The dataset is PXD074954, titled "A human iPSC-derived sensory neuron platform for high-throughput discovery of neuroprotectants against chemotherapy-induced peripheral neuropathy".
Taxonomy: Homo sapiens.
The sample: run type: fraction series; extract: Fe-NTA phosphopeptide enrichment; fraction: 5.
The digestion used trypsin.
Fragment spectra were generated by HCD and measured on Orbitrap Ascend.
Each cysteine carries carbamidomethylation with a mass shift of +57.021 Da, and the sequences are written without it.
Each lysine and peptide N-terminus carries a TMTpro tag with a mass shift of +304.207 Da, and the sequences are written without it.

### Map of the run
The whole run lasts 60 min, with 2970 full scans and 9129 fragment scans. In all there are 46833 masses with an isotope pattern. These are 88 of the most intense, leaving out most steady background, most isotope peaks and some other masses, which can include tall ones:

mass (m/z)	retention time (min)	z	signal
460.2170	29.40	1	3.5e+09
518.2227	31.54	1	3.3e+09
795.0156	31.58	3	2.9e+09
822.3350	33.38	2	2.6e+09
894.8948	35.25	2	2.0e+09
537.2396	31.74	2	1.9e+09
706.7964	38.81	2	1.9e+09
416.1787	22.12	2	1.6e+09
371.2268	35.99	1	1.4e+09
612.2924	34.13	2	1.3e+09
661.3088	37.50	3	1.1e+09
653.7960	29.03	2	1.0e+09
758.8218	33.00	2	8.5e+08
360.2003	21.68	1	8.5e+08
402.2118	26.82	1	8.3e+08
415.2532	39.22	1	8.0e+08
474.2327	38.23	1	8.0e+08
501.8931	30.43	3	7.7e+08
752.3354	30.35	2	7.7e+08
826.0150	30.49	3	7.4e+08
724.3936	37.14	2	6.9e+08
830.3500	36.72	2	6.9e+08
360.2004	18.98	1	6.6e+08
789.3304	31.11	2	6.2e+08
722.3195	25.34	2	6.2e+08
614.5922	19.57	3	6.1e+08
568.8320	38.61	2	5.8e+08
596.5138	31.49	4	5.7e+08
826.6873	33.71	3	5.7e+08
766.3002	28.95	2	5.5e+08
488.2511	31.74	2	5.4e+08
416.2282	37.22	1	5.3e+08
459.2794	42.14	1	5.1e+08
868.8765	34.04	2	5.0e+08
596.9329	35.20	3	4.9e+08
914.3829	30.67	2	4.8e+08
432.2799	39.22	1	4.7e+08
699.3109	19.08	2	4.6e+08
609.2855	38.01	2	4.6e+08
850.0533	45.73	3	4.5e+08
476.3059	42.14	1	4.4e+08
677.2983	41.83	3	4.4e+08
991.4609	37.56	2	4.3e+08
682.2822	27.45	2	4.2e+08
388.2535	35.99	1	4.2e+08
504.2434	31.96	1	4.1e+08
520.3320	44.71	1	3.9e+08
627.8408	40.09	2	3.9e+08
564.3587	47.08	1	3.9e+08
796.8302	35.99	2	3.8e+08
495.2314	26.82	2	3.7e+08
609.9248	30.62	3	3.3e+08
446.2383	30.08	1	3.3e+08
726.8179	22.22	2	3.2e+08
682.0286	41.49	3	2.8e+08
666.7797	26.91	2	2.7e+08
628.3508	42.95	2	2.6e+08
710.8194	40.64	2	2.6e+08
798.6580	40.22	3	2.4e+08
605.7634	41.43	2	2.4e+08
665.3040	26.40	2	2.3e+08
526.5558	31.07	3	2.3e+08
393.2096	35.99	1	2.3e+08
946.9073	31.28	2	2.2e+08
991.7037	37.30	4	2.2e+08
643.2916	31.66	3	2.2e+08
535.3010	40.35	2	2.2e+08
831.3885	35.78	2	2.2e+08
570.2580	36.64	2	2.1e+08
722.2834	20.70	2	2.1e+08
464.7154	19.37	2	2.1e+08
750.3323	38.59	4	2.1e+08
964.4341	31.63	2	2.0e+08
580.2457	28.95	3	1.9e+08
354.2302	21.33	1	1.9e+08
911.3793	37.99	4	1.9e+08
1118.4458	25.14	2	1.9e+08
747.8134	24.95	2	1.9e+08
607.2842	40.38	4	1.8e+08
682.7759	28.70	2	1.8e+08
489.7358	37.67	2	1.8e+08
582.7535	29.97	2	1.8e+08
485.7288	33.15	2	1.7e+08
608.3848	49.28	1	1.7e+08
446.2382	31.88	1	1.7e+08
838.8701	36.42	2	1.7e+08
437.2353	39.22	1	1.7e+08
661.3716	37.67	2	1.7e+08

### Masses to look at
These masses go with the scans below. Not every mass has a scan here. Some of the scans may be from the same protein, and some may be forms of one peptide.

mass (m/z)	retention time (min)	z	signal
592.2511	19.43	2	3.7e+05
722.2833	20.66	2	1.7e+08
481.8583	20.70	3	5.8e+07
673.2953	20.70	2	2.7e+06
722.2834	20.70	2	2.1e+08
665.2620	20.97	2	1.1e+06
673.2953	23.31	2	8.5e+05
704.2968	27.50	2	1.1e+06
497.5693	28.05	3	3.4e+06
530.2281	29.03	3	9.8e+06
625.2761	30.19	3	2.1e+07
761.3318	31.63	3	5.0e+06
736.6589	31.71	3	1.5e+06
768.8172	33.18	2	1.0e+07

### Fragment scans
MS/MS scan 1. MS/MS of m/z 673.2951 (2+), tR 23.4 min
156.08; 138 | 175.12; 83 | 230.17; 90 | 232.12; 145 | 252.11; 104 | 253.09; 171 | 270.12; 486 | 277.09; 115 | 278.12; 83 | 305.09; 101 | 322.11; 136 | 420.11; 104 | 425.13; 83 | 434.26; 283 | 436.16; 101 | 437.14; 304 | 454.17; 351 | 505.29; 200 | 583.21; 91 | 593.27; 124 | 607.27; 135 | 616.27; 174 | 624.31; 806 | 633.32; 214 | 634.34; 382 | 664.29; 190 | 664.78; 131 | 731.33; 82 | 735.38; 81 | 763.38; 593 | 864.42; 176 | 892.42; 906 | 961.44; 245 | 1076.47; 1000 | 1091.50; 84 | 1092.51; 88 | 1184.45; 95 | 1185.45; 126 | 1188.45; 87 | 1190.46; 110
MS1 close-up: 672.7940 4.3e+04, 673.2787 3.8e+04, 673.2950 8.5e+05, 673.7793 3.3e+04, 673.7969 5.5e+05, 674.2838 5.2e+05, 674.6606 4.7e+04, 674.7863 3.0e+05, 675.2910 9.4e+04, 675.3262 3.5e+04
Top candidate: EAEEES(-18.01)DHN, fairly high
Source protein: Eukaryotic translation initiation factor 4 gamma 1 (EIF4G1, Q04637)
Fragment assignments: 270.12 is y2 +HN, 454.17 is y4 +S(-18.01)D, 583.21 is y5 +E, 434.26 is b1 +E, 505.29 is b2 +A, 634.34 is b3 +E, 763.38 is b4 +E, 892.42 is b5 +E, 961.44 is b6 +S(-18.01), 1076.47 is b7 +D, 607.27 is b8++ +H, 252.11 is y2-H2O, 253.09 is y2-NH3, 436.16 is y4-H2O, 437.14 is y4-NH3, 735.38 is a4, 864.42 is a5, 664.29 is prec-H2O++, 664.78 is prec-NH3++, 322.11 is internal-S(-18.01)DH

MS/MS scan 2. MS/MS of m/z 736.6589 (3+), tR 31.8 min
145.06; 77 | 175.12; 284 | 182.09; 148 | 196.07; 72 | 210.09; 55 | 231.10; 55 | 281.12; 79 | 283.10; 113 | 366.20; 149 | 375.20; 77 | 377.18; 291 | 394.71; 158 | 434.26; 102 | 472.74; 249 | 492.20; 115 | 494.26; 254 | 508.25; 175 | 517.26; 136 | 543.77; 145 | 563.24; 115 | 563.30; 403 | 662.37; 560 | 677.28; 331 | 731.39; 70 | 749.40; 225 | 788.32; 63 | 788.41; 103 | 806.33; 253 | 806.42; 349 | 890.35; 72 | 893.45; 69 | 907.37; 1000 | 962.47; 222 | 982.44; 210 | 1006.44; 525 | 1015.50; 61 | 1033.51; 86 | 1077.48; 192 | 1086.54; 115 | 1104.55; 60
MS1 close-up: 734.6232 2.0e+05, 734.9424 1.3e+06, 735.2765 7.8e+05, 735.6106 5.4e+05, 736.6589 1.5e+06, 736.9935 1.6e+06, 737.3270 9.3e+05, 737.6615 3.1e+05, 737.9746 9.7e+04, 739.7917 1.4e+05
Top candidate: EEVSGSS(+79.97)AAVTENADSDR, fairly high
Source protein: Protein ITPRID2 (ITPRID2, P28290)
Fragment assignments: 175.12 is y1 +R, 377.18 is y3 +SD, 492.20 is y4 +D, 563.24 is y5 +A, 677.28 is y6 +N, 806.33 is y7 +E, 907.37 is y8 +T, 1006.44 is y9 +V, 1077.48 is y10 +A, 434.26 is b1 +E, 563.30 is b2 +E, 662.37 is b3 +V, 749.40 is b4 +S, 806.42 is b5 +G, 893.45 is b6 +S, 788.32 is y7-H2O, 890.35 is y8-NH3, 731.39 is b4-H2O, 788.41 is b5-H2O, 962.47 is b7-H3PO4, 1033.51 is b8-H3PO4, 1104.55 is b9-H3PO4, 145.06 is internal-SG, 231.10 is internal-TE

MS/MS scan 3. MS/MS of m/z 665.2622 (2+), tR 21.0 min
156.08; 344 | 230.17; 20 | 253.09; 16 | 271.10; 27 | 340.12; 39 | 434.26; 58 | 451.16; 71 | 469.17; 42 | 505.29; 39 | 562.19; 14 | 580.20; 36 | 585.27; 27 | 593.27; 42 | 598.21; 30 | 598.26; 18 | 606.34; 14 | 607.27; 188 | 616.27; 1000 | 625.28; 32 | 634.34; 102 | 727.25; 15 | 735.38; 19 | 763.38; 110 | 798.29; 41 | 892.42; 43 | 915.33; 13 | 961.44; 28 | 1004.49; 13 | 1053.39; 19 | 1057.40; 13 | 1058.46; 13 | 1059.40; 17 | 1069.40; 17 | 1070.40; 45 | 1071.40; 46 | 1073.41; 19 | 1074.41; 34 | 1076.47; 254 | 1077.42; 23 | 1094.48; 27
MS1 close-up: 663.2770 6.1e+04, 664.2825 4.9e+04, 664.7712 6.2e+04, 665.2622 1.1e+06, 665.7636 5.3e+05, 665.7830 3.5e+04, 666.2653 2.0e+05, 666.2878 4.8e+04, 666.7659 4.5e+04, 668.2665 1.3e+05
Against scan 1, this peptide measures about 16.07 Da lighter. Shared peaks include scan 1's b1, b2, b3, b4 and b5.
Top candidate: EAEEES(+79.97)DH, high
Source protein: Eukaryotic translation initiation factor 4 gamma 1 (EIF4G1, Q04637)
Fragment assignments: 156.08 is y1 +H, 271.10 is y2 +D, 434.26 is b1 +E, 505.29 is b2 +A, 634.34 is b3 +E, 763.38 is b4 +E, 892.42 is b5 +E, 253.09 is y2-H2O, 340.12 is y3-H3PO4, 469.17 is y4-H3PO4, 598.21 is y5-H3PO4, 727.25 is y6-H3PO4, 798.29 is y7-H3PO4, 961.44 is b6-H3PO4, 1076.47 is b7-H3PO4, 606.34 is a3, 735.38 is a4, 616.27 is prec-H3PO4++

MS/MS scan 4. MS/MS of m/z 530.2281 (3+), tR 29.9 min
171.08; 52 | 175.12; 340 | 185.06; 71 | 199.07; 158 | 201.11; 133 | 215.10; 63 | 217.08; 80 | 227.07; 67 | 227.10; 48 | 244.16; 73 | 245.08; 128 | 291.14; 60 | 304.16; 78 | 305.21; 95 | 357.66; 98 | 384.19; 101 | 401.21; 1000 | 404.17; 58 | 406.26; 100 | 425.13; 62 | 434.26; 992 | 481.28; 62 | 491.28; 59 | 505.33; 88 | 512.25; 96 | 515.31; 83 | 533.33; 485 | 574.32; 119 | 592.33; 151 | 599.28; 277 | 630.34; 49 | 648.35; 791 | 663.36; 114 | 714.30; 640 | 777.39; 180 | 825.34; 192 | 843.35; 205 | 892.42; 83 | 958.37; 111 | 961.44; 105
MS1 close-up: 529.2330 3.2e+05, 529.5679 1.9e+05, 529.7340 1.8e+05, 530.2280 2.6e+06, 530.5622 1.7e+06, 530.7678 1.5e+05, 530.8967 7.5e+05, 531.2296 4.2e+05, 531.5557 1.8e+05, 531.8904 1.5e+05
Top candidate: EVDEDS(+79.97)EPER, high
Source protein: Ubiquitin carboxyl-terminal hydrolase 39 (USP39, Q53GS9)
Fragment assignments: 175.12 is y1 +R, 304.16 is y2 +E, 401.21 is y3 +P, 201.11 is y3++, 434.26 is b1 +E, 533.33 is b2 +V, 648.35 is b3 +D, 777.39 is b4 +E, 892.42 is b5 +D, 384.19 is y3-NH3, 512.25 is y4-H2O, 599.28 is y5-H3PO4, 714.30 is y6-H3PO4, 357.66 is y6-H3PO4++, 843.35 is y7-H3PO4, 958.37 is y8-H3PO4, 515.31 is b2-H2O, 630.34 is b3-H2O, 961.44 is b6-H3PO4, 406.26 is a1, 505.33 is a2, 215.10 is internal-VD, 217.08 is internal-DE-CO, 227.07 is internal-DE-H2O, 227.10 is internal-EP, 245.08 is internal-DE, 305.21 is cleaved tag

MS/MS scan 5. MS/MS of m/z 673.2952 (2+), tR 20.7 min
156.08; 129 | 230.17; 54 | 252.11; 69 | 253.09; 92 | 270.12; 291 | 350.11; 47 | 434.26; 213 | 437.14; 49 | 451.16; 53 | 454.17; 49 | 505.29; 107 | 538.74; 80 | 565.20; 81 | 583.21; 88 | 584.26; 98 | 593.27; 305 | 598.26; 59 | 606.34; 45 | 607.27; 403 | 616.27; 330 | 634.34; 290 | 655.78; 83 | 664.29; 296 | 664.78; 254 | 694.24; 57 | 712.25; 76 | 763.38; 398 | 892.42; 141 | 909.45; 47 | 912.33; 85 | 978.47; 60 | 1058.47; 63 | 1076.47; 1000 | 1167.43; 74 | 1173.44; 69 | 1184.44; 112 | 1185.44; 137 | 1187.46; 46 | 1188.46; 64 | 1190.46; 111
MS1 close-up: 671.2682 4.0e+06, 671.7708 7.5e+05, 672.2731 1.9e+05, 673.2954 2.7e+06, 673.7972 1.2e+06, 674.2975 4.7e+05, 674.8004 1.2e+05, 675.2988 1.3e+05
Same precursor as scan 1, but 3 min earlier. Recurring here: that scan's b3, b4, b5, b7, b8++, y2, y4 and y5.
Top candidate: EAEEES(-18.01)DHN, low / EAEEESD(-18.01)HN, very low
The doubt is over which residue is modified.
Source protein: Eukaryotic translation initiation factor 4 gamma 1 (EIF4G1, Q04637)
Fragment assignments (top candidate): 270.12 is y2 +HN, 454.17 is y4 +S(-18.01)D, 583.21 is y5 +E, 712.25 is y6 +E, 912.33 is y8 +AE, 434.26 is b1 +E, 505.29 is b2 +A, 634.34 is b3 +E, 763.38 is b4 +E, 892.42 is b5 +E, 1076.47 is b7 +S(-18.01)D, 607.27 is b8++ +H, 252.11 is y2-H2O, 253.09 is y2-NH3, 437.14 is y4-NH3, 565.20 is y5-H2O, 694.24 is y6-H2O, 1058.47 is b7-H2O, 598.26 is b8-H2O++, 606.34 is a3, 664.29 is prec-H2O++, 664.78 is prec-NH3++, 451.16 is internal-ES(-18.01)DH

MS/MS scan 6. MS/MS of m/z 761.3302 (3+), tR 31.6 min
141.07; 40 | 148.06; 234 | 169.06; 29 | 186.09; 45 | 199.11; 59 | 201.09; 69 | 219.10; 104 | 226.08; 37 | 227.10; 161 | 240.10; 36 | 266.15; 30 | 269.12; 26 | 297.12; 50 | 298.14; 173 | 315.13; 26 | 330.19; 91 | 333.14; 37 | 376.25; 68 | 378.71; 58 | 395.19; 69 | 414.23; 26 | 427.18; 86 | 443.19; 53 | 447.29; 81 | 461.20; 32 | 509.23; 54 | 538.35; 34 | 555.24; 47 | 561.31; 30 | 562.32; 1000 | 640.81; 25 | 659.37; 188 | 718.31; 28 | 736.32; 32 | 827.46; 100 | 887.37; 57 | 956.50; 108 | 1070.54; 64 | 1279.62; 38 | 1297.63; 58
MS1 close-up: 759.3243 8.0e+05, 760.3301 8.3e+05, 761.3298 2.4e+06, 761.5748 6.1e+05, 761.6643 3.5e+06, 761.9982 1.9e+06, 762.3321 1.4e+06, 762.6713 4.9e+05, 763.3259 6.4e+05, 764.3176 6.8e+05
Top candidate: AADPPAENSS(+79.97)APEAEQGGAE, low / AADPPAENS(+79.97)SAPEAEQGGAE, low
The doubt is over which residue is modified.
Source protein: Y-box-binding protein 1 (YBX1, P67809)
Fragment assignments (top candidate): 148.06 is y1 +E, 219.10 is y2 +A, 333.14 is y4 +GG, 461.20 is y5 +Q, 887.37 is y9, 376.25 is b1 +A, 447.29 is b2 +A, 562.32 is b3 +D, 659.37 is b4 +P, 827.46 is b6 +PA, 956.50 is b7 +E, 1070.54 is b8 +N, 201.09 is y2-H2O, 315.13 is y4-H2O, 443.19 is y5-H2O, 1297.63 is b11-H3PO4, 186.09 is internal-QG, 199.11 is internal-PE-CO, 227.10 is internal-PE, 266.15 is internal-PPA, 298.14 is internal-PAE, 395.19 is internal-PPAE, 427.18 is internal-PEAE, 509.23 is internal-PPAEN, 555.24 is internal-PEAEQ

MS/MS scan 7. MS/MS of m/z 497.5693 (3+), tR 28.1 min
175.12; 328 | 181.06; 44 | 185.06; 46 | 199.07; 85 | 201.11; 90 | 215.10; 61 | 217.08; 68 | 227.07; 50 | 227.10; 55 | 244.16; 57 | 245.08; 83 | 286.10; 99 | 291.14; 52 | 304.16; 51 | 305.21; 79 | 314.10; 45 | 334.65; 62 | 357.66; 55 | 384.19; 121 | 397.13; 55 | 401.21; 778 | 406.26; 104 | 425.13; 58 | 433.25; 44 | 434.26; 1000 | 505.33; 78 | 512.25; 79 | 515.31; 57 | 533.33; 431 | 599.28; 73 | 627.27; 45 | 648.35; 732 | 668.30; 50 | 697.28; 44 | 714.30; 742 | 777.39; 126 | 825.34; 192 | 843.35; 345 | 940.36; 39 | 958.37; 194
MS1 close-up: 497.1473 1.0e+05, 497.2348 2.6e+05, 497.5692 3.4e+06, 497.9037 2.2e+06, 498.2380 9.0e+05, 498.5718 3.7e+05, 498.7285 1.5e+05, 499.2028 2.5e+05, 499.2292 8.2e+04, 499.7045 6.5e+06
Against scan 4, the neutral mass is about 97.98 Da lighter. Shared peaks include that scan's b1, b2, b3, b4, y1, y2, y3 and y3++.
Top candidate: EVDEDS(-18.01)EPER, medium / EVDEDSE(-18.01)PER, very low
The doubt is over which residue is modified.
Source protein: Ubiquitin carboxyl-terminal hydrolase 39 (USP39, Q53GS9)
Fragment assignments (top candidate): 175.12 is y1 +R, 304.16 is y2 +E, 401.21 is y3 +P, 201.11 is y3++, 599.28 is y5 +S(-18.01)E, 714.30 is y6 +D, 357.66 is y6++, 843.35 is y7 +E, 958.37 is y8 +D, 434.26 is b1 +E, 533.33 is b2 +V, 648.35 is b3 +D, 777.39 is b4 +E, 384.19 is y3-NH3, 512.25 is y4-H2O, 291.14 is y5-H2O++, 697.28 is y6-NH3, 825.34 is y7-H2O, 940.36 is y8-H2O, 515.31 is b2-H2O, 406.26 is a1, 505.33 is a2, 181.06 is internal-S(-18.01)E-H2O, 185.06 is internal-DS(-18.01), 199.07 is internal-S(-18.01)E, 215.10 is internal-VD, 217.08 is internal-DE-CO, 227.07 is internal-DE-H2O, 227.10 is internal-EP, 245.08 is internal-DE, 314.10 is internal-EDS(-18.01), 305.21 is cleaved tag

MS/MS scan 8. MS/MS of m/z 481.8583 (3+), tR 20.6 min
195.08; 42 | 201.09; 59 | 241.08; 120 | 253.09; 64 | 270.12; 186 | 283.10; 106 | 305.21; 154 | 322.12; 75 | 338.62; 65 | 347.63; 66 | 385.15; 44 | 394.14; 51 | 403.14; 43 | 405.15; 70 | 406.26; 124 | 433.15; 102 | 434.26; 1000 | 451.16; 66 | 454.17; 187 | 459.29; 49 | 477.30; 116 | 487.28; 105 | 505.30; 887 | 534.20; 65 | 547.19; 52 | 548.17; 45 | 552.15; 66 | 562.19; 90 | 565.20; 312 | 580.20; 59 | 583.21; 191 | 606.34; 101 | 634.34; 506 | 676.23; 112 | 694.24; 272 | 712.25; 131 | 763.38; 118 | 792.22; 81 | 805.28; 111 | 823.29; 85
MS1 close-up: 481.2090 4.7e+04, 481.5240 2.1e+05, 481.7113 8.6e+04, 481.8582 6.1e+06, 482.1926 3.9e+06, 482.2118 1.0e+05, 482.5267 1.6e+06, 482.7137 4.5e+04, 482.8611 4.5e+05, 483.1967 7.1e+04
Against scan 3, the neutral mass is about 114.04 Da heavier. The peaks in common include that scan's b1, b2, b3 and b4. Shifted by that mass: that scan's y1 to 270.12 (y2 here), y2 to 385.15 (y3 here).
Top candidate: EAEEES(+79.97)DHN, high
Source protein: Eukaryotic translation initiation factor 4 gamma 1 (EIF4G1, Q04637)
Fragment assignments: 270.12 is y2 +HN, 385.15 is y3 +D, 552.15 is y4 +S(+79.97), 434.26 is b1 +E, 505.30 is b2 +A, 634.34 is b3 +E, 763.38 is b4 +E, 253.09 is y2-NH3, 454.17 is y4-H3PO4, 583.21 is y5-H3PO4, 712.25 is y6-H3PO4, 792.22 is y6-H2O, 487.28 is b2-H2O, 406.26 is a1, 477.30 is a2, 606.34 is a3, 201.09 is internal-AE, 305.21 is cleaved tag

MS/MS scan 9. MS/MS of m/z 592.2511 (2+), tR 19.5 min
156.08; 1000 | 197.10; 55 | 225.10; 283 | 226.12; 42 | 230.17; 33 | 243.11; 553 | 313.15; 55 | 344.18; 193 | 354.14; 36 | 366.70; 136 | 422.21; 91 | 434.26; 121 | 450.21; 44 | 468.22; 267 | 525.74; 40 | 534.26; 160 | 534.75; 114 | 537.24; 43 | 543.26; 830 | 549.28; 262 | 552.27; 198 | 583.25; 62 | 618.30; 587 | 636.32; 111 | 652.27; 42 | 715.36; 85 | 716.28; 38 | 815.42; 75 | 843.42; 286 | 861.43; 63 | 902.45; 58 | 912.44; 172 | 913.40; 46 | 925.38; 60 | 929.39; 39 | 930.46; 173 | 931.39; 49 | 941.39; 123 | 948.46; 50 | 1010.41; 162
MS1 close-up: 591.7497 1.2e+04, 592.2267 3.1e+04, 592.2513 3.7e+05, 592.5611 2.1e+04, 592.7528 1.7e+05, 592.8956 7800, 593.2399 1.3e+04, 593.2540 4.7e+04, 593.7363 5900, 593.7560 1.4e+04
Top candidate: EDS(+79.97)PQSH, high
Source protein: Sodium/potassium-transporting ATPase subunit alpha-2 (ATP1A2, P50993)
Fragment assignments: 156.08 is y1 +H, 243.11 is y2 +S, 468.22 is y4 +PQ, 434.26 is b1 +E, 549.28 is b2 +D, 716.28 is b3 +S(+79.97), 941.39 is b5 +PQ, 225.10 is y2-H2O, 354.14 is y3-NH3, 450.21 is y4-H2O, 537.24 is y5-H3PO4, 652.27 is y6-H3PO4, 618.30 is b3-H3PO4, 715.36 is b4-H3PO4, 843.42 is b5-H3PO4, 930.46 is b6-H3PO4, 1010.41 is b6-H2O, 913.40 is a5, 543.26 is prec-H3PO4++, 583.25 is prec-H2O++, 226.12 is internal-PQ, 313.15 is internal-PQS

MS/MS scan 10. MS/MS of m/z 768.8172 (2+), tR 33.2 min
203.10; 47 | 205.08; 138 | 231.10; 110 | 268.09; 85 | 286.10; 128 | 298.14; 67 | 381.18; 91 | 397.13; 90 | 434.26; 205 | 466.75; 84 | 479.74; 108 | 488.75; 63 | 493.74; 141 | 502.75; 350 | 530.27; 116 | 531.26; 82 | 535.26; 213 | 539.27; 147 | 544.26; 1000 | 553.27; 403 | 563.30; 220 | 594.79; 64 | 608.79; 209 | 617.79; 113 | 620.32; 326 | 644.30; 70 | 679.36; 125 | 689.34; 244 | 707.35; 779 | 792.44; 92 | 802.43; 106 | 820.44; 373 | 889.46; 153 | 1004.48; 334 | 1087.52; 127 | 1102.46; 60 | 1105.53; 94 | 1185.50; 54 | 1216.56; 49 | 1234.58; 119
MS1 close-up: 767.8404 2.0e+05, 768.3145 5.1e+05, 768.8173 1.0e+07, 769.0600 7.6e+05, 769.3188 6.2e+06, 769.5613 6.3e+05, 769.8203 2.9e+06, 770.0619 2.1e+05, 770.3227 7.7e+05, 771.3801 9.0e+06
Top candidate: EEGSLS(+79.97)DTEAD, high
Source protein: Leucine-rich repeat-containing protein 47 (LRRC47, Q8N1G4)
Fragment assignments: 205.08 is y2 +AD, 434.26 is b1 +E, 563.30 is b2 +E, 620.32 is b3 +G, 707.35 is b4 +S, 820.44 is b5 +L, 1102.46 is b7 +S(+79.97)D, 689.34 is b4-H2O, 802.43 is b5-H2O, 889.46 is b6-H3PO4, 1004.48 is b7-H3PO4, 1105.53 is b8-H3PO4, 1185.50 is b8-H2O, 1234.58 is b9-H3PO4, 679.36 is a4, 792.44 is a5, 203.10 is internal-TE-CO, 231.10 is internal-TE

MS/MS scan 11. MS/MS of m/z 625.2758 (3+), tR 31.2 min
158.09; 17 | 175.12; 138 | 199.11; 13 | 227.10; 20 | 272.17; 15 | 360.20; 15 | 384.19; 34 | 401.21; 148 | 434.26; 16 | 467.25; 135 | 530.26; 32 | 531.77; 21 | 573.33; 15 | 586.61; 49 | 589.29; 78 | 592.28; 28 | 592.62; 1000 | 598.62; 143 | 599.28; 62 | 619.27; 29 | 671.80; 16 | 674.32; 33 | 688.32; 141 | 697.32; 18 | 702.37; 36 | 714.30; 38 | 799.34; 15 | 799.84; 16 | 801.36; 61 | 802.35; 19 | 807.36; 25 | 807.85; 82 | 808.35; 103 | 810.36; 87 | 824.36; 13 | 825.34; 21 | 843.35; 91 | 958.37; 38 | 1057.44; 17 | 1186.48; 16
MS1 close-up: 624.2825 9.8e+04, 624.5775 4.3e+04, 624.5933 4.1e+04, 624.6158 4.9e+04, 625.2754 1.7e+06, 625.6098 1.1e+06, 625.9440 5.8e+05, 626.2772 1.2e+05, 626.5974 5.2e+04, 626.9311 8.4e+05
Compared with scan 4, the neutral mass is about 285.14 Da heavier. Recurring here: scan 4's b1, y1 and y3.
Top candidate: EREVDEDS(+79.97)EPER, high
Source protein: Ubiquitin carboxyl-terminal hydrolase 39 (USP39, Q53GS9)
Fragment assignments: 175.12 is y1 +R, 401.21 is y3 +PE, 530.26 is y4 +E, 434.26 is b1 +E, 360.20 is b3++ +RE, 467.25 is b5++ +VD, 531.77 is b6++ +E, 589.29 is b7++ +D, 158.09 is y1-NH3, 384.19 is y3-NH3, 599.28 is y5-H3PO4, 714.30 is y6-H3PO4, 843.35 is y7-H3PO4, 958.37 is y8-H3PO4, 1057.44 is y9-H3PO4, 1186.48 is y10-H3PO4, 671.80 is y11-H3PO4++, 573.33 is b2-NH3, 702.37 is b3-NH3, 688.32 is b9-H3PO4++, 801.36 is b11-H3PO4++, 592.62 is prec-H3PO4+++, 619.27 is prec-H2O+++, 199.11 is internal-EP-CO, 227.10 is internal-EP

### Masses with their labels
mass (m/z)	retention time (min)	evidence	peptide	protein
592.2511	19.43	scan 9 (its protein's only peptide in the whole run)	EDS(+79.97)PQSH	ATP1A2 (rests on one peptide)
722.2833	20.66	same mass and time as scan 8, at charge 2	EAEEES(+79.97)DHN	EIF4G1
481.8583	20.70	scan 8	EAEEES(+79.97)DHN	EIF4G1
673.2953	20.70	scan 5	EAEEES(-18.01)DHN (site uncertain)	EIF4G1
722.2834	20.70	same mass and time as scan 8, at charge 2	EAEEES(+79.97)DHN	EIF4G1
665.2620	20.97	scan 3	EAEEES(+79.97)DH	EIF4G1
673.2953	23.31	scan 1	EAEEES(-18.01)DHN	EIF4G1
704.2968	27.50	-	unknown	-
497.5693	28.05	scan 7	EVDEDS(-18.01)EPER (site uncertain)	USP39
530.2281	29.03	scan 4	EVDEDS(+79.97)EPER	USP39
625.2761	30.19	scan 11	EREVDEDS(+79.97)EPER	USP39
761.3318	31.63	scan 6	AADPPAENSS(+79.97)APEAEQGGAE (site uncertain)	YBX1
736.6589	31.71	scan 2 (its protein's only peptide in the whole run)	EEVSGSS(+79.97)AAVTENADSDR	ITPRID2 (rests on one peptide)
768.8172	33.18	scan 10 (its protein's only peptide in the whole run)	EEGSLS(+79.97)DTEAD	LRRC47 (rests on one peptide)

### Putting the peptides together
- Scans 1, 3, 5 and 8: 2 peptides of Eukaryotic translation initiation factor 4 gamma 1 (EIF4G1, Q04637). These scans cover residues 1591-1599 of its 1599 residues.
- Scans 4, 7 and 11: 2 peptides of Ubiquitin carboxyl-terminal hydrolase 39 (USP39, Q53GS9). These scans cover residues 75-86 of its 565 residues.